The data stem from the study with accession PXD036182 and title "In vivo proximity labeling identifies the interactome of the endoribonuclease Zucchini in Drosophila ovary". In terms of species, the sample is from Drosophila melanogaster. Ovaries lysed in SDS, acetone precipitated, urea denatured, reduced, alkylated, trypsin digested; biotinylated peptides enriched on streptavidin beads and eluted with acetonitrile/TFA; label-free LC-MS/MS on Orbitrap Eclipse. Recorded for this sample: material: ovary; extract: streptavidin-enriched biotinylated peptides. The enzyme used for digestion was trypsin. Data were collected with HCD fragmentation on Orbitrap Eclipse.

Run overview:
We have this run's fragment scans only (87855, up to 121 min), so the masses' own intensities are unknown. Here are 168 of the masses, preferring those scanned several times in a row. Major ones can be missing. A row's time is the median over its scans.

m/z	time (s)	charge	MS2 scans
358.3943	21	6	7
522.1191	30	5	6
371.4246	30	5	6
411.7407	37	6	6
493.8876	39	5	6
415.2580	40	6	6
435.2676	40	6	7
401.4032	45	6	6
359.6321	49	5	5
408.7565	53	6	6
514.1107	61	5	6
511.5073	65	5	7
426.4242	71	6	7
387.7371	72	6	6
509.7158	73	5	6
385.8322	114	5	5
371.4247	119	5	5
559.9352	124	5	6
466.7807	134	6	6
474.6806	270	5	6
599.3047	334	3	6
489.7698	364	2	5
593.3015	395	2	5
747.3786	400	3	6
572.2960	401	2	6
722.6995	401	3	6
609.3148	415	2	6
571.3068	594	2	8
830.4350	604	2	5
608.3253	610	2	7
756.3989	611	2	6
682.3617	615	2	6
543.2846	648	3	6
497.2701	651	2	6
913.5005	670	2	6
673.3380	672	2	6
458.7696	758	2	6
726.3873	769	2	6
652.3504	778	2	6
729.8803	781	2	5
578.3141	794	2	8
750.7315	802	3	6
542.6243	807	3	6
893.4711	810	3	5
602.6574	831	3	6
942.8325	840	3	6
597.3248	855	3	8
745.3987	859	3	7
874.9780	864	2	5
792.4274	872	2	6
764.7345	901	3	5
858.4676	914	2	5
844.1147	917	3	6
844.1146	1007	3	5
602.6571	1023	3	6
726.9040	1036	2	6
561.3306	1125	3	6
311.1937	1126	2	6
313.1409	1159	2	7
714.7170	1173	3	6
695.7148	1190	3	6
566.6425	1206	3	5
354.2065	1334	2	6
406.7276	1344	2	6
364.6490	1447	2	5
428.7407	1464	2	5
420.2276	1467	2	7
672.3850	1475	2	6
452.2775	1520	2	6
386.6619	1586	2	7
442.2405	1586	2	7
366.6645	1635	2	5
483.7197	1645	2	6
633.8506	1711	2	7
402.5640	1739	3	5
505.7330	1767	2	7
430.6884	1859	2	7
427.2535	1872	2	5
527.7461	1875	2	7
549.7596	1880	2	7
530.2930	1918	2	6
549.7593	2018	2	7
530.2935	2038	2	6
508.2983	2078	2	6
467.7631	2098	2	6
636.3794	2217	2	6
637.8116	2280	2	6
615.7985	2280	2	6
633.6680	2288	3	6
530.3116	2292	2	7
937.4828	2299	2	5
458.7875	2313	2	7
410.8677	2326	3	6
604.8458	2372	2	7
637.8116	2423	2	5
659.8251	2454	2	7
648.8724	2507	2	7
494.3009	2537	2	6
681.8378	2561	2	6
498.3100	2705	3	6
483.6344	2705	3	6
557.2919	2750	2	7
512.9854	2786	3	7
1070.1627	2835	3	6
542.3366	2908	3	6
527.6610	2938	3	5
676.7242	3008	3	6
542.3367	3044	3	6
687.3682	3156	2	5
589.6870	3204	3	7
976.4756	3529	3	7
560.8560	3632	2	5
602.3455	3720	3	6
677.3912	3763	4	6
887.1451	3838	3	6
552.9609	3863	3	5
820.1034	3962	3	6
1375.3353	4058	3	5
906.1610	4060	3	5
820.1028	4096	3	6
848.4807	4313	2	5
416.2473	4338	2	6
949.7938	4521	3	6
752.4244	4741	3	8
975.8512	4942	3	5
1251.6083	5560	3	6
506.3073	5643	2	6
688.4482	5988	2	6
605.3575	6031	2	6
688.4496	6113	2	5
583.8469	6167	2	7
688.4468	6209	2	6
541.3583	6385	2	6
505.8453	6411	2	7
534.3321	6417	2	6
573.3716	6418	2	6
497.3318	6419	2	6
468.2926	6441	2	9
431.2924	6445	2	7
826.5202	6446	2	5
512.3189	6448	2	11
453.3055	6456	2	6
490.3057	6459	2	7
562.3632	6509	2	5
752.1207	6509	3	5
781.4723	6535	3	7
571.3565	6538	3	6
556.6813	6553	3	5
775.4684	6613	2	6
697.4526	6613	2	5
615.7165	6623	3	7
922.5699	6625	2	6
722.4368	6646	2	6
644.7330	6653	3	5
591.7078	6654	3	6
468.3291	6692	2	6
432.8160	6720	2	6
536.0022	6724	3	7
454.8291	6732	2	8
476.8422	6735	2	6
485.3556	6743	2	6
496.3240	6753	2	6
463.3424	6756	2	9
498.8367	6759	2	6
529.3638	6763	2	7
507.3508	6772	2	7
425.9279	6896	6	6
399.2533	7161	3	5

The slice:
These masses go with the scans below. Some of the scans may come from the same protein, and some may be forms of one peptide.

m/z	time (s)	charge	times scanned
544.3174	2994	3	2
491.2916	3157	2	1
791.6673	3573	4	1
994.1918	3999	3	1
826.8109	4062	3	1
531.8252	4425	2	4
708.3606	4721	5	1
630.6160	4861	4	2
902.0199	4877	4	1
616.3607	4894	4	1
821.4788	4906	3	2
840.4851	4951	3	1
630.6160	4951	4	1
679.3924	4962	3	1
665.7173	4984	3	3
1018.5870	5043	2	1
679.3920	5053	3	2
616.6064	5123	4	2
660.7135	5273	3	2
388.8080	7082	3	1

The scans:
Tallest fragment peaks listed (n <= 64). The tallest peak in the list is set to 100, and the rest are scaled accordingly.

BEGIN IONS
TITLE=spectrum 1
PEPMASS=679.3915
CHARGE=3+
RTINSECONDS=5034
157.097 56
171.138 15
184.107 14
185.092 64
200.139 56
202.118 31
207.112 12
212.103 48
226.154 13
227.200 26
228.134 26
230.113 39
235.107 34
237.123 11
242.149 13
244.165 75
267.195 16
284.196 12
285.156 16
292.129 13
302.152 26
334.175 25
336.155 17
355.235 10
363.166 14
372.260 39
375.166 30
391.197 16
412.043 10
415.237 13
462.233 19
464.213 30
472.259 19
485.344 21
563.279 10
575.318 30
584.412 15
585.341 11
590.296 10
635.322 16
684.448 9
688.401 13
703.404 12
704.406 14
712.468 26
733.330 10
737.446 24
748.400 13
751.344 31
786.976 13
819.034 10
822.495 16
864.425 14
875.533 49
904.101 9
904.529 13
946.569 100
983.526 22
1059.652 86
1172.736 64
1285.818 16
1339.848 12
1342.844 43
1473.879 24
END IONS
Assignment: [Carbamidomethyl]-ATYAVMGLLIAYQVLKPK
Match confidence: 70%
From: Neb-cGP, isoform A (Neb-cGP, Q9W2U8), if the peptide is right
What each peak is: 946.569 -> y8, 1059.652 -> y9, 244.165 -> y2, 1172.736 -> y10, 200.139 -> QV-CO internal, 875.533 -> y7, 212.103 -> b2-H2O, 1342.844 -> y12, 372.260 -> y3, 230.113 -> b2, 235.107 -> YA internal, 202.118 -> a2, 751.344 -> b7, 375.166 -> b3-H2O, 464.213 -> b4, 712.468 -> y6, 228.134 -> QV internal, 302.152 -> AVM internal, 334.175 -> YAV internal, 1473.879 -> y13, 737.446 -> y13^2, 485.344 -> y4, 462.233 -> AYQV internal, 336.155 -> TYA internal, 391.197 -> YQV internal, 1285.818 -> y11, 822.495 -> y15^2, 584.412 -> y5, 864.425 -> b8, 363.166 -> AYQ internal, 292.129 -> YQ internal, 226.154 -> y2-H2O, 786.976 -> y14^2, 415.237 -> MGLL internal, 284.196 -> y5-NH3^2, 207.112 -> YA-CO internal, 563.279 -> b5, 355.235 -> y3-NH3, 733.330 -> b7-H2O

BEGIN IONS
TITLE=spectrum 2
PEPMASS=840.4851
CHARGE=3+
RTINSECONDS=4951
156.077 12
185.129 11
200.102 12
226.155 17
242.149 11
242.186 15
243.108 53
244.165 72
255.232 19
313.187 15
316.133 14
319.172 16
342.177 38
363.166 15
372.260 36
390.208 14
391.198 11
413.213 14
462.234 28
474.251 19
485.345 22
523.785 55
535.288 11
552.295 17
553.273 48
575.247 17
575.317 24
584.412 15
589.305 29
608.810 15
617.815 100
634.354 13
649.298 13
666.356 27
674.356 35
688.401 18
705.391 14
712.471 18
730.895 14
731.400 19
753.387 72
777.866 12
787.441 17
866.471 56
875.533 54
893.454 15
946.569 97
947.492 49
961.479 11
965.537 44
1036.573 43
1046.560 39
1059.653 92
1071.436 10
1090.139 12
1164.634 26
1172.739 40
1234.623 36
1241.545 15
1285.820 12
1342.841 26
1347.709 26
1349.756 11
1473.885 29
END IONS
Assignment: [Carbamidomethyl]-ANVAKATYAVMGLLIAYQVLKPK
Match confidence: 60%
From: Neb-cGP, isoform A (Neb-cGP, Q9W2U8), if the peptide is right
What each peak is: 617.815 -> b12^2, 946.569 -> y8, 1059.653 -> y9, 244.165 -> y2, 523.785 -> b10^2, 875.533 -> y7, 243.108 -> b2, 947.492 -> b9, 1172.739 -> y10, 1046.560 -> b10, 342.177 -> b3, 372.260 -> y3, 1234.623 -> b12, 674.356 -> b13^2, 1473.885 -> y13, 589.305 -> b11^2, 462.234 -> AYQV internal, 1342.841 -> y12, 1347.709 -> b13, 485.345 -> y4, 474.251 -> b9^2, 731.400 -> b14^2 iso1, 712.471 -> y6, 226.155 -> y2-H2O, 787.441 -> b15^2, 608.810 -> b12-H2O^2, 584.412 -> y5, 363.166 -> AYQ internal, 242.186 -> LK internal, 730.895 -> b14^2, 413.213 -> b4, 1285.820 -> y11, 185.129 -> IA internal, 391.198 -> YQV internal

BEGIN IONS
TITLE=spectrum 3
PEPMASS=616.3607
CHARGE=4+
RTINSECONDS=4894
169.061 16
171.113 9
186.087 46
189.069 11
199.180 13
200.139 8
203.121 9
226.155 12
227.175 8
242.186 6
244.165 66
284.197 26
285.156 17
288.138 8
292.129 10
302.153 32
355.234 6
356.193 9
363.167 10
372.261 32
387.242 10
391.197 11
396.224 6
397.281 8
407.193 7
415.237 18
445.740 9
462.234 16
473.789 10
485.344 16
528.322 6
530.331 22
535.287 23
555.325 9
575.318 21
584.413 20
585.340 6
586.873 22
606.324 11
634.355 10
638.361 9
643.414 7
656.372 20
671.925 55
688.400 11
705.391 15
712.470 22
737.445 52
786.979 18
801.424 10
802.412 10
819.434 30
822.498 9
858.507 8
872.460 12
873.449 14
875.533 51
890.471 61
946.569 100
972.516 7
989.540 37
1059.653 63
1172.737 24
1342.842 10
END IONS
Assignment: ANVAKATYAVMGLLIAYQVLKPK
Match confidence: 99%
From: Neb-cGP, isoform A (Neb-cGP, Q9W2U8)
What each peak is: 946.569 -> y8, 244.165 -> y2, 1059.653 -> y9, 890.471 -> b9, 671.925 -> y12^2, 737.445 -> y13^2, 875.533 -> y7, 186.087 -> b2, 989.540 -> b10, 372.261 -> y3, 302.153 -> AVM internal, 819.434 -> b8, 284.197 -> y5-NH3^2, 1172.737 -> y10, 712.470 -> y6, 586.873 -> y10^2, 530.331 -> y9^2, 584.413 -> y5, 656.372 -> b7, 786.979 -> y14^2, 415.237 -> MGLL internal, 285.156 -> b3, 485.344 -> y4, 462.234 -> AYQV internal, 169.061 -> b2-NH3, 873.449 -> b9-NH3, 199.180 -> LL-CO internal, 226.155 -> y2-H2O, 872.460 -> b9-H2O, 189.069 -> MG internal, 391.197 -> YQV internal, 1342.842 -> y12, 363.167 -> AYQ internal, 802.412 -> b8-NH3, 292.129 -> YQ internal, 473.789 -> y8^2, 801.424 -> b8-H2O, 445.740 -> b9^2, 555.325 -> b6, 171.113 -> VA internal, 356.193 -> b4, 822.498 -> y15^2, 638.361 -> b7-H2O, 227.175 -> LL internal, 397.281 -> GLLI internal, 200.139 -> AK internal, 288.138 -> VMG internal, 858.507 -> y7-NH3, 643.414 -> y11^2, 972.516 -> b10-NH3, 407.193 -> ATYA internal, 242.186 -> LK internal, 355.234 -> y3-NH3

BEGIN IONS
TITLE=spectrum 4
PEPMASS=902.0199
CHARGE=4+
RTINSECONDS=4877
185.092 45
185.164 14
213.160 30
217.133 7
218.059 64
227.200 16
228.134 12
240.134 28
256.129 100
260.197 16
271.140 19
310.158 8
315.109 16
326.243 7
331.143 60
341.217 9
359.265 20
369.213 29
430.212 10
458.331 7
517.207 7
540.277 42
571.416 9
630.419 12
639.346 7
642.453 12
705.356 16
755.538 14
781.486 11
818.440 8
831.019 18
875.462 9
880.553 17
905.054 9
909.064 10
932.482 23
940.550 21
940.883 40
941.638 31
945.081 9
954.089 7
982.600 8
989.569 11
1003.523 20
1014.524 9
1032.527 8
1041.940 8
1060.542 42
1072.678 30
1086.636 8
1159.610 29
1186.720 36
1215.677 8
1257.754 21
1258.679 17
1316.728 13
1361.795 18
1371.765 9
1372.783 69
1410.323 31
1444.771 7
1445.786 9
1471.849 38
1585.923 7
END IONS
Assignment: [Acetyl]-AAAINGVFPPTLQELVKKSKVLVVGAGGIGC[Carbamidomethyl]EVLK
Match confidence: 99%
From: SUMO-activating enzyme subunit (Uba2, Q7KJV6)
What each peak is: 256.129 -> b3, 185.092 -> b2, 1060.542 -> y11, 540.277 -> b6, 940.883 -> y27^3 iso1, 1410.323 -> y27^2, 213.160 -> LV internal, 1159.610 -> y12, 369.213 -> b4, 932.482 -> y9, 940.550 -> y27^3, 359.265 -> y3, 1003.523 -> y10, 271.140 -> NGV internal, 1361.795 -> y26^2, 1258.679 -> y13, 260.197 -> y2, 705.356 -> y6, 185.164 -> LV-CO internal, 228.134 -> a3, 989.569 -> y28^3, 341.217 -> a4, 875.462 -> y8, 1371.765 -> y14, 818.440 -> y7, 639.346 -> b7
Apparently also in the isolation window: GC[Carbamidomethyl]IVDANMSVLALVVLK, charge 2, m/z 901.50; its peaks: 218.059 -> b2, 331.143 -> b3, 430.212 -> b4, 458.331 -> y4, 571.416 -> y5, 642.453 -> y6, 755.538 -> y7, 941.638 -> y9, 1072.678 -> y10, 1186.720 -> y11, 1257.754 -> y12, 1372.783 -> y13, 1471.849 -> y14

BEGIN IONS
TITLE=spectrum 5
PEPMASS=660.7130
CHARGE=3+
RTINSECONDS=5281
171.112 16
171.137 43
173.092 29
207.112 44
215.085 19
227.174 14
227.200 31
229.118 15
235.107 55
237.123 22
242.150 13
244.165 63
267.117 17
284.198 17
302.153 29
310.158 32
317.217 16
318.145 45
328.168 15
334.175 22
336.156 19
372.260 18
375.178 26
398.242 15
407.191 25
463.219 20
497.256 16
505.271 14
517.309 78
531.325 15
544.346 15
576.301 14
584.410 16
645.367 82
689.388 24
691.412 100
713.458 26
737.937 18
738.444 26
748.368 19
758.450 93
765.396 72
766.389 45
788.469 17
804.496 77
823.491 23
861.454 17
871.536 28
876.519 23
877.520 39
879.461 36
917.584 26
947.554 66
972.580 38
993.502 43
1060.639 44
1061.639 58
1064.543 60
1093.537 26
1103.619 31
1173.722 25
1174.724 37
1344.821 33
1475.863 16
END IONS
Relative to scan 3, the neutral mass is about 482.30 Da lighter. Shared peaks include scan 3's y2, y3 and y5.
Assignment: ATYAVMGLLIAYQ[Deamidated]VLKPK
Match confidence: 99%
From: Neb-cGP, isoform A (Neb-cGP, Q9W2U8)
What each peak is: 947.554 -> y8, 244.165 -> y2, 318.145 -> b3-H2O, 1060.639 -> y9, 173.092 -> b2, 302.153 -> AVM internal, 713.458 -> y6, 738.444 -> y13^2 iso1, 407.191 -> b4, 1173.722 -> y10, 876.519 -> y7, 334.175 -> YAV internal, 463.219 -> AYQ[Deamidated]V internal, 336.156 -> b3, 372.260 -> y3, 737.937 -> y13^2, 284.198 -> y5-NH3^2, 584.410 -> y5

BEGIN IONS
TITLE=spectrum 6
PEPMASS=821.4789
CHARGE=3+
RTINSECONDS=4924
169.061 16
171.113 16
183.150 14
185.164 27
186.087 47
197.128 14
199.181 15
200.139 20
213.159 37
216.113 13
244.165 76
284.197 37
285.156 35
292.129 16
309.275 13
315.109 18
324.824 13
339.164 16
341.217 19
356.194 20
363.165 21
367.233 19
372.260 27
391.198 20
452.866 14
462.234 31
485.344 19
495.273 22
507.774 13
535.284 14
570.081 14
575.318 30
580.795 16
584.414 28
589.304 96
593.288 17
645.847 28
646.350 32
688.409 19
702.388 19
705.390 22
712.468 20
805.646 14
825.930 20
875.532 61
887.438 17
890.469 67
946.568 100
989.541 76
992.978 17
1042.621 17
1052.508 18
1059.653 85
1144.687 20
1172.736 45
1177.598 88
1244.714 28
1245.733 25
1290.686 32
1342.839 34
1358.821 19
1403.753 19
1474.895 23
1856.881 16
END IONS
Same neutral mass as scan 3, at another charge and at about the same time. Recurring here: that scan's y4, y5, y6, y7, y8, y9, y10 and y12.
Assignment: ANVAKATYAVMGLLIAYQVLKPK
Match confidence: 99%
From: Neb-cGP, isoform A (Neb-cGP, Q9W2U8)
What each peak is: 946.568 -> y8, 589.304 -> b12^2, 1177.598 -> b12, 1059.653 -> y9, 244.165 -> y2, 989.541 -> b10, 890.469 -> b9, 875.532 -> y7, 186.087 -> b2, 1172.736 -> y10, 213.159 -> VL internal, 284.197 -> y5-NH3^2, 285.156 -> b3, 1342.839 -> y12, 1290.686 -> b13, 646.350 -> b13^2 iso1, 462.234 -> AYQV internal, 645.847 -> b13^2, 584.414 -> y5, 372.260 -> y3, 185.164 -> VL-CO internal, 495.273 -> b10^2, 363.165 -> AYQ internal, 712.468 -> y6, 200.139 -> AK internal, 356.194 -> b4, 391.198 -> YQV internal, 702.388 -> b14^2, 485.344 -> y4, 341.217 -> QVL internal, 1042.621 -> y9-NH3, 171.113 -> VA internal, 169.061 -> b2-NH3, 339.164 -> b4-NH3, 292.129 -> YQ internal, 580.795 -> b12-NH3^2

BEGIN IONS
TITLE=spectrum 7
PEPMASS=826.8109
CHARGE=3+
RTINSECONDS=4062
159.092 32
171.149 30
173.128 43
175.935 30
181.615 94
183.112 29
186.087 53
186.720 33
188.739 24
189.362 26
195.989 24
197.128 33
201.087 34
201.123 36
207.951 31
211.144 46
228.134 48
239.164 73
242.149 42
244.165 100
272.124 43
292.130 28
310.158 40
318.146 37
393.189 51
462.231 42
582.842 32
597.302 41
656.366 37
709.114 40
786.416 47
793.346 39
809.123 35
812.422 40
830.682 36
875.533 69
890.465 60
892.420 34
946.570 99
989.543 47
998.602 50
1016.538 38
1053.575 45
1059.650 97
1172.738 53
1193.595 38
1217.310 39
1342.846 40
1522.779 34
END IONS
Relative to scan 6, the neutral mass is about 16.00 Da heavier. The peaks in common include that scan's b9, b10, y2, y7, y8, y9, y10 and y12. Shifted by that mass, divided by the ion's charge: that scan's b12 to 1193.595, b12^2 to 597.302.
Assignment: ANVAKATYAVM[Oxidation]GLLIAYQVLKPK
Match confidence: 99%
From: Neb-cGP, isoform A (Neb-cGP, Q9W2U8)
What each peak is: 244.165 -> y2, 946.570 -> y8, 1059.650 -> y9, 875.533 -> y7, 890.465 -> b9, 1172.738 -> y10, 186.087 -> b2, 989.543 -> b10, 462.231 -> AYQV internal, 597.302 -> b12^2, 1342.846 -> y12, 1193.595 -> b12, 656.366 -> b7, 318.146 -> AVM[Oxidation] internal

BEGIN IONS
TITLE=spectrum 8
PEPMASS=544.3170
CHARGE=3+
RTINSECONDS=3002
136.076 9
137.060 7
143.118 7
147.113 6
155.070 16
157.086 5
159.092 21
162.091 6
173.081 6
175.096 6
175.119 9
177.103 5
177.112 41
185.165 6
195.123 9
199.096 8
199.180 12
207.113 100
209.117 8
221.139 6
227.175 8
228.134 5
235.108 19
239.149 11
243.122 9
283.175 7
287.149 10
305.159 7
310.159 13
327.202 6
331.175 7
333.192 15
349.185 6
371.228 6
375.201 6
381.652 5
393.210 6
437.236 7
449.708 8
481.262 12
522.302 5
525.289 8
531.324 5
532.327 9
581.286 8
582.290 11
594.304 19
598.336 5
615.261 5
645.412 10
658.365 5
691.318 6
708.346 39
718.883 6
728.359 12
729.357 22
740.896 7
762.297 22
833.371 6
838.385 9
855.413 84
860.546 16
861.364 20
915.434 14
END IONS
Assignment: unassigned

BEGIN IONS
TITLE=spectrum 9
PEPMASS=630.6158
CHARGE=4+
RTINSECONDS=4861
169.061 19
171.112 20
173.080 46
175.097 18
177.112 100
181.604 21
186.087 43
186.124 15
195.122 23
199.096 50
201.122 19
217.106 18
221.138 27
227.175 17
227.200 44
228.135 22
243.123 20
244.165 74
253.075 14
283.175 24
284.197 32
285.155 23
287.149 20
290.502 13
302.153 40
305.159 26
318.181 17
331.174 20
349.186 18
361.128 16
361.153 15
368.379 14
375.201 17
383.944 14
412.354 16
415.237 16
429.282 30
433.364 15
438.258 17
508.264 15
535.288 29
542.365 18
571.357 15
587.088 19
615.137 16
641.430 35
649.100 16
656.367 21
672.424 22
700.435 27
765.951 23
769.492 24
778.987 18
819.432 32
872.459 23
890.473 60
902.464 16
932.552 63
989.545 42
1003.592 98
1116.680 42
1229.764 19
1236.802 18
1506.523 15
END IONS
Against scan 6, the neutral mass is about 57.02 Da heavier. The peaks in common include scan 6's b2, b3, b9, b10 and y2. Shifted by that mass: that scan's y3 to 429.282, y4 to 542.365, y5 to 641.430, y6 to 769.492, y7 to 932.552.
Assignment: ANVAKATYAVMGLLIAYQVLK[Carbamidomethyl]PK
Match confidence: 85%
Other candidates: ANVAKATYAVMGLLIAYQVLKPK[Carbamidomethyl] - 5%
From: Neb-cGP, isoform A (Neb-cGP, Q9W2U8)
What each peak is, taking the likeliest candidate: 1003.592 -> y8, 244.165 -> y2, 932.552 -> y7, 890.473 -> b9, 186.087 -> b2, 1116.680 -> y9, 989.545 -> b10, 302.153 -> AVM internal, 641.430 -> y5, 284.197 -> GLL internal, 819.432 -> b8, 429.282 -> y3, 700.435 -> y12^2, 283.175 -> K[Carbamidomethyl]P internal, 769.492 -> y6, 872.459 -> b9-H2O, 285.155 -> b3, 765.951 -> y13^2, 228.135 -> QV internal, 656.367 -> b7, 171.112 -> VA internal, 1229.764 -> y10, 169.061 -> b2-NH3, 542.365 -> y4, 227.175 -> LL internal, 415.237 -> MGLL internal

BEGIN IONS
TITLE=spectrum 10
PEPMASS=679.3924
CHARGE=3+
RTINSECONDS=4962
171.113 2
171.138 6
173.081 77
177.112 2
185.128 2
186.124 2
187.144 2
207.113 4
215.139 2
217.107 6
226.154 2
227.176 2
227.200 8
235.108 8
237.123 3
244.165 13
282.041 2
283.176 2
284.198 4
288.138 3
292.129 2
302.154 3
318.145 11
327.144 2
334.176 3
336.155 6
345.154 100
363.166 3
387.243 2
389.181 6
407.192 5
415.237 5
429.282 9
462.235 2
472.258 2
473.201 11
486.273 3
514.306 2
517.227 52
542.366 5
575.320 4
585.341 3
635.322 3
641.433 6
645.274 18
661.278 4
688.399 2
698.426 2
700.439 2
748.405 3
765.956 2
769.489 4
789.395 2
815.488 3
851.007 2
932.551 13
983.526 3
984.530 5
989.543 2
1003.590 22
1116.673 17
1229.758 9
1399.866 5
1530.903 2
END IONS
Against scan 5, the neutral mass is about 56.04 Da heavier. Recurring here: that scan's b3, b4 and y2. Shifted by that mass: scan 5's y6 to 769.489, y7 to 932.551, y8 to 1003.590, y9 to 1116.673, y10 to 1229.758.
Assignment: ATYAVMGLLIAYQVLK[Carbamidomethyl]PK
Match confidence: 85%
From: Neb-cGP, isoform A (Neb-cGP, Q9W2U8)
What each peak is: 1003.590 -> y8, 1116.673 -> y9, 932.551 -> y7, 244.165 -> y2, 318.145 -> b3-H2O, 1229.758 -> y10, 429.282 -> y3, 641.433 -> y5, 336.155 -> b3, 389.181 -> b4-H2O, 407.192 -> b4, 1399.866 -> y12, 542.366 -> y4, 415.237 -> MGLL internal, 769.489 -> y6, 284.198 -> GLL internal, 334.176 -> YAV internal, 302.154 -> AVM internal, 363.166 -> AYQ internal, 288.138 -> VMG internal, 815.488 -> y14^2, 765.956 -> y13^2, 462.235 -> AYQV internal, 700.439 -> y12^2, 1530.903 -> y13, 851.007 -> y15^2, 226.154 -> y2-H2O, 789.395 -> b8-H2O

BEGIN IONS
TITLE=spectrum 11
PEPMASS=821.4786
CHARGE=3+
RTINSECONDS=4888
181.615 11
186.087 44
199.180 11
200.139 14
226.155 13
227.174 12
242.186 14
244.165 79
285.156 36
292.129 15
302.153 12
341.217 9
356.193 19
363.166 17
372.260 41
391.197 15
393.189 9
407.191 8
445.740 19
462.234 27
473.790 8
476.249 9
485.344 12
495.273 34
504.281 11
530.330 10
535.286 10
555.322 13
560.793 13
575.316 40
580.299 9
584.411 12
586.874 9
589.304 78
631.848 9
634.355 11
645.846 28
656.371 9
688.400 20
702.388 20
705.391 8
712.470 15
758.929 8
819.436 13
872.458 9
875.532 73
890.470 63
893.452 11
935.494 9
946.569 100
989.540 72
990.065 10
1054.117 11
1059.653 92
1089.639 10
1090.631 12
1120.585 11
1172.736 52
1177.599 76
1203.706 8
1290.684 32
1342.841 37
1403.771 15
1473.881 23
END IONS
Same neutral mass as scan 3, in a different charge state and at about the same time. The peaks in common include scan 3's y7, y8, y8^2, y9, y9^2, y10, y10^2 and y12.
Assignment: ANVAKATYAVMGLLIAYQVLKPK
Match confidence: 99%
From: Neb-cGP, isoform A (Neb-cGP, Q9W2U8)
What each peak is: 946.569 -> y8, 1059.653 -> y9, 244.165 -> y2, 589.304 -> b12^2, 1177.599 -> b12, 875.532 -> y7, 989.540 -> b10, 890.470 -> b9, 1172.736 -> y10, 186.087 -> b2, 372.260 -> y3, 1342.841 -> y12, 285.156 -> b3, 495.273 -> b10^2, 1290.684 -> b13, 645.846 -> b13^2, 462.234 -> AYQV internal, 1473.881 -> y13, 702.388 -> b14^2, 356.193 -> b4, 445.740 -> b9^2, 363.166 -> AYQ internal, 391.197 -> YQV internal, 712.470 -> y6, 292.129 -> YQ internal, 1403.771 -> b14, 200.139 -> AK internal, 242.186 -> LK internal, 819.436 -> b8, 560.793 -> b11^2, 226.155 -> y2-H2O, 555.322 -> b6, 302.153 -> AVM internal, 485.344 -> y4, 584.411 -> y5, 227.174 -> LL internal, 199.180 -> LL-CO internal, 504.281 -> YQVL internal, 1120.585 -> b11, 1054.117 -> y19^2, 990.065 -> y18^2, 1089.639 -> y20^2, 530.330 -> y9^2, 476.249 -> IAYQ internal, 580.299 -> b12-H2O^2, 656.371 -> b7, 341.217 -> QVL internal, 586.874 -> y10^2, 872.458 -> b9-H2O, 758.929 -> b15^2, 407.191 -> ATYA internal, 473.790 -> y8^2

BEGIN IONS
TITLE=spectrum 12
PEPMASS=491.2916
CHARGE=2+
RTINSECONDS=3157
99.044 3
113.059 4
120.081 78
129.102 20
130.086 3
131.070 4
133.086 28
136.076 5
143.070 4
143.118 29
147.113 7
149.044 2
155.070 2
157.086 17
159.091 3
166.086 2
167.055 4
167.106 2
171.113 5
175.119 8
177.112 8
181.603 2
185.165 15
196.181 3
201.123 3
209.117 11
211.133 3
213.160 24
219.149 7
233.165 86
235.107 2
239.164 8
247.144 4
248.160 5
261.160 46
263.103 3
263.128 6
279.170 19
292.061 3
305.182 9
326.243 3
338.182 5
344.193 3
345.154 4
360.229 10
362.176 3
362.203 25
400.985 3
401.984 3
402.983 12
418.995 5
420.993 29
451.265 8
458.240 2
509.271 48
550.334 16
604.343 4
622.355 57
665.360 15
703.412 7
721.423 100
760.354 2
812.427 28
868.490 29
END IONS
Assignment: LFVLFGGTK
Match confidence: 99%
From: BcDNA.GH06032 (BcDNA.GH06032, Q9Y139)
What each peak is: 721.423 -> y7, 233.165 -> a2, 120.081 -> imm. F, 622.355 -> y6, 509.271 -> y5, 261.160 -> b2, 868.490 -> y8, 362.203 -> y4, 213.160 -> VL internal, 129.102 -> y1-H2O, 185.165 -> VL-CO internal, 360.229 -> b3, 305.182 -> y3, 219.149 -> FV-CO internal, 703.412 -> y7-H2O, 147.113 -> y1, 248.160 -> y2, 604.343 -> y6-H2O, 247.144 -> FV internal, 130.086 -> y1-NH3, 344.193 -> y4-H2O, 181.603 -> y4^2

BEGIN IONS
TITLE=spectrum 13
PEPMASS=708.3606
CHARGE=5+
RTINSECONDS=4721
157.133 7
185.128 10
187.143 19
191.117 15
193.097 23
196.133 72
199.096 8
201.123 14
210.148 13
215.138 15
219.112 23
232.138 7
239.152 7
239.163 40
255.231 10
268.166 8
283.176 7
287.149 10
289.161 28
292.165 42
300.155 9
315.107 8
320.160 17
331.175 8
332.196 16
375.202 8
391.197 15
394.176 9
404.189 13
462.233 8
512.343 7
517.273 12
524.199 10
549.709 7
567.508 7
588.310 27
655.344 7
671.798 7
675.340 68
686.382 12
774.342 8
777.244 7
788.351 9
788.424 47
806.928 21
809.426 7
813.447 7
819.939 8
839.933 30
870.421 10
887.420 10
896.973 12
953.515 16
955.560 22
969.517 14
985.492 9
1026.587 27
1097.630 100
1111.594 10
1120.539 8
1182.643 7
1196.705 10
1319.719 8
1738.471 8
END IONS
Assignment: ITAYHDSVTSTDYGVNFFKKFDLVLSALDNR via the M+1 peak
Match confidence: 90%
From: SUMO-activating enzyme subunit (Uba2, Q7KJV6)
What each peak is: 675.340 -> y6, 788.424 -> y7, 289.161 -> y2, 588.310 -> y5, 187.143 -> a2, 320.160 -> YGV internal, 215.138 -> b2, 391.197 -> KFD internal, 404.189 -> y3, 517.273 -> y4, 887.420 -> b8, 788.351 -> b7, 300.155 -> ALD internal, 268.166 -> b3-H2O

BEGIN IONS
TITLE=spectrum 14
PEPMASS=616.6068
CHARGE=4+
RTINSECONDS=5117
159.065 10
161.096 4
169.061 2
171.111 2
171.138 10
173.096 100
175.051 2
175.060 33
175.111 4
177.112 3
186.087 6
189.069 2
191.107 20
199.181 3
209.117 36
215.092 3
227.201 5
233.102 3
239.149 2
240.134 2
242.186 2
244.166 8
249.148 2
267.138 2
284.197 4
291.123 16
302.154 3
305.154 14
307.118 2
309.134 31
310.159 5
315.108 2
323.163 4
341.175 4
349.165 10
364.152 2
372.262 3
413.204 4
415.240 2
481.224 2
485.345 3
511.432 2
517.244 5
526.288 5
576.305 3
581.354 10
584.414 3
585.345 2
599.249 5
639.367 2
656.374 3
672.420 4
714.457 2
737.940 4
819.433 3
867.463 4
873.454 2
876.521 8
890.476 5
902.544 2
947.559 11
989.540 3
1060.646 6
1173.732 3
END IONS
Relative to scan 6, the neutral mass is about 0.98 Da heavier. Shared peaks include scan 6's b2, b9, b10, y2, y3, y4 and y5. Moved by the same mass: that scan's y7 to 876.521, y8 to 947.559, y9 to 1060.646, y10 to 1173.732.
Assignment: ANVAKATYAVMGLLIAYQ[Deamidated]VLKPK
Match confidence: 95%
From: Neb-cGP, isoform A (Neb-cGP, Q9W2U8)
What each peak is: 947.559 -> y8, 876.521 -> y7, 244.166 -> y2, 1060.646 -> y9, 186.087 -> b2, 890.476 -> b9, 867.463 -> b17-NH3^2, 737.940 -> y13^2, 672.420 -> y12^2, 284.197 -> y5-NH3^2, 1173.732 -> y10, 485.345 -> y4, 989.540 -> b10, 819.433 -> b8, 656.374 -> b7, 584.414 -> y5, 372.262 -> y3, 169.061 -> b2-NH3, 873.454 -> b9-NH3

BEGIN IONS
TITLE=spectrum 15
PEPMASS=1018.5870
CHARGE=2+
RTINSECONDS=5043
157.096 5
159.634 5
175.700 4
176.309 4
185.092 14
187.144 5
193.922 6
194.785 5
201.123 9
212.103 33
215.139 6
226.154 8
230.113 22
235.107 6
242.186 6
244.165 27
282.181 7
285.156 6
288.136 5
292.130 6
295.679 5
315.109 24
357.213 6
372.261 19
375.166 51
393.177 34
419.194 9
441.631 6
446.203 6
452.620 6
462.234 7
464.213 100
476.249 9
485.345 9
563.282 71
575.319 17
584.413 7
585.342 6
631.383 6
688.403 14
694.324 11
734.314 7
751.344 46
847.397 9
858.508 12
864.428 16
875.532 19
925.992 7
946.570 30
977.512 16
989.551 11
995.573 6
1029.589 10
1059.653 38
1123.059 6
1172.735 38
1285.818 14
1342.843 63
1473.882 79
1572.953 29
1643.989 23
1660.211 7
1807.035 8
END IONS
Against scan 5, the neutral mass is about 56.04 Da heavier. Recurring here: that scan's y2, y3 and y5.
Assignment: [Carbamidomethyl]-ATYAVMGLLIAYQVLKPK
Match confidence: 70%
From: Neb-cGP, isoform A (Neb-cGP, Q9W2U8), if the peptide is right
What each peak is: 464.213 -> b4, 1473.882 -> y13, 563.282 -> b5, 1342.843 -> y12, 375.166 -> b3-H2O, 751.344 -> b7, 1172.735 -> y10, 1059.653 -> y9, 393.177 -> b3, 212.103 -> b2-H2O, 946.570 -> y8, 1572.953 -> y14, 244.165 -> y2, 1643.989 -> y15, 230.113 -> b2, 875.532 -> y7, 372.261 -> y3, 977.512 -> b9, 864.428 -> b8, 1285.818 -> y11, 858.508 -> y7-NH3, 694.324 -> b6, 476.249 -> IAYQ internal, 485.345 -> y4, 226.154 -> y2-H2O, 462.234 -> AYQV internal, 584.413 -> y5, 242.186 -> LK internal, 235.107 -> YA internal, 446.203 -> b4-H2O, 292.130 -> YQ internal, 288.136 -> VMG internal

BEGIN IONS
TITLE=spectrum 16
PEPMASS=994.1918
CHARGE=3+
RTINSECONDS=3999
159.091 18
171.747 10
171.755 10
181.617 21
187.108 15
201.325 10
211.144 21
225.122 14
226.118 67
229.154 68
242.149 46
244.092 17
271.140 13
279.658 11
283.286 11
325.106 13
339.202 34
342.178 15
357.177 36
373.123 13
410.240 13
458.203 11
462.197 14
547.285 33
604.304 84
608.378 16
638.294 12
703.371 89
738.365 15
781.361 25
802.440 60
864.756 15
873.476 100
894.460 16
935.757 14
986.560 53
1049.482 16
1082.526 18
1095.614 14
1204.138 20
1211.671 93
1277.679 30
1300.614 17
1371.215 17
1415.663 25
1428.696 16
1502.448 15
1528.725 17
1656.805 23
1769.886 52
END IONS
Assignment: LQDAFTSLGVHMQLDLPQIAVVGGQSAGK
Match confidence: 90%
From: Dynamin (shi, P27619)
What each peak is: 873.476 -> y10, 1211.671 -> y13, 703.371 -> y8, 604.304 -> y7, 226.118 -> PQ internal, 802.440 -> y9, 986.560 -> y11, 1769.886 -> b16, 242.149 -> b2, 357.177 -> b3, 339.202 -> LPQ internal, 547.285 -> y6, 1656.805 -> b15, 211.144 -> LP internal, 244.092 -> QD internal, 608.378 -> PQIAVV internal, 1428.696 -> b13, 342.178 -> VGGQ internal, 187.108 -> y2-NH3, 225.122 -> b2-NH3, 462.197 -> QDAF internal, 410.240 -> PQIA internal

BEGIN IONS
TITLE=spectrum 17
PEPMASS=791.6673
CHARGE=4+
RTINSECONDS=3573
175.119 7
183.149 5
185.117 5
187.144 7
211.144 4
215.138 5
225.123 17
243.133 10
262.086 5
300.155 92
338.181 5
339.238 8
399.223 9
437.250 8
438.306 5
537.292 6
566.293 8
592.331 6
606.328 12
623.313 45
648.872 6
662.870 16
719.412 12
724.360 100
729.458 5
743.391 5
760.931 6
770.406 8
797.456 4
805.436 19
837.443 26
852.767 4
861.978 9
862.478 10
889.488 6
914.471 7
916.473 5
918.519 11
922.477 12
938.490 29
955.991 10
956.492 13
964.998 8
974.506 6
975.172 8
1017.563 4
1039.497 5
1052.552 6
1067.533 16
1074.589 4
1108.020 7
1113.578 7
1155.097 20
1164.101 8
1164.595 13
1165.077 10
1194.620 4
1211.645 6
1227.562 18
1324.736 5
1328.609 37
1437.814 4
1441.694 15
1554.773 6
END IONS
Assignment: [Acetyl]-SIGVPIKVLHEAEGHIITC[Carbamidomethyl]ETITGEVYR
Match confidence: 99%
From: Small nuclear ribonucleoprotein Sm D3 (SmD3, O44437)
What each peak is: 724.360 -> y6, 300.155 -> b3, 623.313 -> y5, 1328.609 -> y11, 938.490 -> y8, 837.443 -> y7, 1155.097 -> b21-H2O^2, 805.436 -> b15^2, 1227.562 -> y10, 225.123 -> b2-H2O, 1067.533 -> y9, 1441.694 -> y12, 1164.595 -> b21^2 iso1, 922.477 -> y24^3, 918.519 -> b17^2, 862.478 -> b16^2 iso1, 243.133 -> b2, 861.978 -> b16^2, 399.223 -> b4, 339.238 -> PIK internal, 437.250 -> y3, 566.293 -> y4, 1164.101 -> b21^2, 1108.020 -> y19^2, 1113.578 -> b20^2, 175.119 -> y1, 974.506 -> y26^3, 1211.645 -> b22-H2O^2, 537.292 -> b15^3, 1554.773 -> y13, 215.138 -> a2, 438.306 -> VPIK internal, 1039.497 -> y18^2, 183.149 -> PI-CO internal, 262.086 -> TC[Carbamidomethyl] internal, 338.181 -> y2, 211.144 -> PI internal

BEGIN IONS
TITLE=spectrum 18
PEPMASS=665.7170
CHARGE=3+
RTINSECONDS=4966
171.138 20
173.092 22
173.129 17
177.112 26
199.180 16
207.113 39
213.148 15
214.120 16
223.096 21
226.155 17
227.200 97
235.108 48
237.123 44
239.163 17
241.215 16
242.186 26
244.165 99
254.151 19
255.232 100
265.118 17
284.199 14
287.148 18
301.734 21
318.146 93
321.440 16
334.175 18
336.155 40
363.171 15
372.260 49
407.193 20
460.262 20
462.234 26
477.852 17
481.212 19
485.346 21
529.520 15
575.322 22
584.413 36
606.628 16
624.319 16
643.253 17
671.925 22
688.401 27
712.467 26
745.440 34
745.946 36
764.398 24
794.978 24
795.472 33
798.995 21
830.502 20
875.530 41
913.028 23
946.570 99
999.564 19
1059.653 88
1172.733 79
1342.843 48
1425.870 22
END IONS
Relative to scan 10, the neutral mass is about 41.03 Da lighter. The peaks in common include scan 10's b3, b4 and y2. Moved by the same mass, divided by the ion's charge: scan 10's y13^2 to 745.440, y14^2 to 794.978, y15^2 to 830.502.
Assignment: ATYAVM[Oxidation]GLLIAYQVLKPK
Match confidence: 99%
From: Neb-cGP, isoform A (Neb-cGP, Q9W2U8)
What each peak is: 946.570 -> y8, 244.165 -> y2, 318.146 -> b3-H2O, 1059.653 -> y9, 1172.733 -> y10, 372.260 -> y3, 1342.843 -> y12, 235.108 -> YA internal, 237.123 -> TY-CO internal, 875.530 -> y7, 336.155 -> b3, 207.113 -> YA-CO internal, 584.413 -> y5, 745.946 -> y13^2 iso1, 745.440 -> y13^2, 712.467 -> y6, 242.186 -> LK internal, 462.234 -> AYQV internal, 794.978 -> y14^2, 1425.870 -> y13-CH4SO, 173.092 -> b2, 671.925 -> y12^2, 485.346 -> y4, 830.502 -> y15^2, 407.193 -> b4, 481.212 -> YAVM[Oxidation] internal, 334.175 -> YAV internal, 226.155 -> y2-H2O, 265.118 -> TY internal, 284.199 -> y5-NH3^2

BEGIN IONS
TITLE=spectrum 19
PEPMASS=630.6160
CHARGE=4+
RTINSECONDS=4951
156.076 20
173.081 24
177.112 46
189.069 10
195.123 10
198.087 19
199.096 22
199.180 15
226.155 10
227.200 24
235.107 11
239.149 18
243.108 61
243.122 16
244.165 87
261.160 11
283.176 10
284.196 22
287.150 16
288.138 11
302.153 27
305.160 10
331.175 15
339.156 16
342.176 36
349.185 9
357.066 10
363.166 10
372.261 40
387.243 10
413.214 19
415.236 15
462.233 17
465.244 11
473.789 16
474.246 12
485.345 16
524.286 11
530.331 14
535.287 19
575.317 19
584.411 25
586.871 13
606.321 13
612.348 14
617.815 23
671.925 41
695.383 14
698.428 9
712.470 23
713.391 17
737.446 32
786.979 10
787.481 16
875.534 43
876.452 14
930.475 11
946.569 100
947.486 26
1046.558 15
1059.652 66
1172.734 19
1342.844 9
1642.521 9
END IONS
Compared with scan 6, this peptide measures about 57.02 Da heavier. Shared peaks include that scan's y4, y5, y6, y7, y8, y9, y10 and y12. Moved by the same mass: scan 6's b2 to 243.108, b3 to 342.176, b4 to 413.214, b9 to 947.486, b10 to 1046.558.
Assignment: [Carbamidomethyl]-ANVAKATYAVMGLLIAYQVLKPK
Match confidence: 75%
From: Neb-cGP, isoform A (Neb-cGP, Q9W2U8), if the peptide is right
What each peak is: 946.569 -> y8, 244.165 -> y2, 1059.652 -> y9, 243.108 -> b2, 875.534 -> y7, 671.925 -> y12^2, 372.261 -> y3, 342.176 -> b3, 737.446 -> y13^2, 302.153 -> AVM internal, 947.486 -> b9, 584.411 -> y5, 712.470 -> y6, 617.815 -> b12^2, 284.196 -> y5-NH3^2, 413.214 -> b4, 1172.734 -> y10, 713.391 -> b7, 462.233 -> AYQV internal, 485.345 -> y4, 787.481 -> y14^2 iso1, 473.789 -> y8^2, 415.236 -> MGLL internal, 1046.558 -> b10, 695.383 -> b7-H2O, 876.452 -> b8, 530.331 -> y9^2, 612.348 -> b6, 586.871 -> y10^2, 474.246 -> b9^2, 465.244 -> b9-H2O^2, 288.138 -> VMG internal, 524.286 -> b5-NH3, 235.107 -> YA internal, 930.475 -> b9-NH3, 189.069 -> MG internal, 363.166 -> AYQ internal, 226.155 -> y2-H2O, 786.979 -> y14^2, 1342.844 -> y12

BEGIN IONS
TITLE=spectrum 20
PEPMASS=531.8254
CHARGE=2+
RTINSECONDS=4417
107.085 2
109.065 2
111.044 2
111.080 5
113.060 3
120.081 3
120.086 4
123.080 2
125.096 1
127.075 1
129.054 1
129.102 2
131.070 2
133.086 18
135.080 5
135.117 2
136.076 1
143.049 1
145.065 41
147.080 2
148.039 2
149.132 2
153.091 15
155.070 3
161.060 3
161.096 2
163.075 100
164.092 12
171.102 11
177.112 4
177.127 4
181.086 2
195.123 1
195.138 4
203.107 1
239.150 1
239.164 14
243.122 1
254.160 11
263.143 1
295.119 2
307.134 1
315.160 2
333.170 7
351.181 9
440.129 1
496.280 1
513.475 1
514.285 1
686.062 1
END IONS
Assignment: none found

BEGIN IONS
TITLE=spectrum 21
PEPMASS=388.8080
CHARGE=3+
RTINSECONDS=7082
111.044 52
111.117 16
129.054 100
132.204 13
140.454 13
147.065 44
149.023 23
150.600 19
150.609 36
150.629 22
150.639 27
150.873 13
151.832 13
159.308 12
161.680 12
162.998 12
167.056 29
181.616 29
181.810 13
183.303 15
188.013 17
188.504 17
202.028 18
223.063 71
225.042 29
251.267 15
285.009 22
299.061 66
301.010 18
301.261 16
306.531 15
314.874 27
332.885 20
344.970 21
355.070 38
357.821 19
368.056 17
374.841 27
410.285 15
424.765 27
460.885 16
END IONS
Assignment: no peptide assigned

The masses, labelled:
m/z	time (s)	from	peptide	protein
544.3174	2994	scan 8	no label	-
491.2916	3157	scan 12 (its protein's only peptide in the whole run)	LFVLFGGTK	BcDNA.GH06032 (Q9Y139) (rests on one peptide)
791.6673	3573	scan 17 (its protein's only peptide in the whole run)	[Acetyl]-SIGVPIKVLHEAEGHIITC[Carbamidomethyl]ETITGEVYR	SmD3 (rests on one peptide)
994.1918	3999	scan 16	LQDAFTSLGVHMQLDLPQIAVVGGQSAGK	shi
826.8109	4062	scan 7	ANVAKATYAVM[Oxidation]GLLIAYQVLKPK	Neb-cGP
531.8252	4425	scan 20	no label	-
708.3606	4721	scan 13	ITAYHDSVTSTDYGVNFFKKFDLVLSALDNR via the M+1 peak	Uba2
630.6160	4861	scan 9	ANVAKATYAVMGLLIAYQVLK[Carbamidomethyl]PK (site uncertain)	Neb-cGP
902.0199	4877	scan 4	[Acetyl]-AAAINGVFPPTLQELVKKSKVLVVGAGGIGC[Carbamidomethyl]EVLK	Uba2
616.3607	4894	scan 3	ANVAKATYAVMGLLIAYQVLKPK	Neb-cGP
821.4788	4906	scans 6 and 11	ANVAKATYAVMGLLIAYQVLKPK	Neb-cGP
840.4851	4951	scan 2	[Carbamidomethyl]-ANVAKATYAVMGLLIAYQVLKPK (uncertain)	Neb-cGP, if the peptide is right
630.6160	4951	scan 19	[Carbamidomethyl]-ANVAKATYAVMGLLIAYQVLKPK (uncertain)	Neb-cGP, if the peptide is right
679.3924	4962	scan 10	ATYAVMGLLIAYQVLK[Carbamidomethyl]PK	Neb-cGP
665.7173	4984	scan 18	ATYAVM[Oxidation]GLLIAYQVLKPK	Neb-cGP
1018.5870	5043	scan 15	[Carbamidomethyl]-ATYAVMGLLIAYQVLKPK (uncertain)	Neb-cGP, if the peptide is right
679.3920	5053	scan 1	[Carbamidomethyl]-ATYAVMGLLIAYQVLKPK (uncertain)	Neb-cGP, if the peptide is right
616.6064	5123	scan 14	ANVAKATYAVMGLLIAYQ[Deamidated]VLKPK	Neb-cGP
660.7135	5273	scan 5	ATYAVMGLLIAYQ[Deamidated]VLKPK	Neb-cGP
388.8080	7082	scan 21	no label	-

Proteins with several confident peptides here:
- Scans 3, 5, 6, 7, 9, 10, 11, 14 and 18: 2 peptides of Neb-cGP, isoform A (Neb-cGP, Q9W2U8). These scans cover residues 24-46 of its 48 residues. Scans 1, 2, 15 and 19 may belong here too.
- Scans 4 and 13: 2 peptides of SUMO-activating enzyme subunit (Uba2, Q7KJV6). These scans cover residues 2-36 and 91-121 of its 700 residues.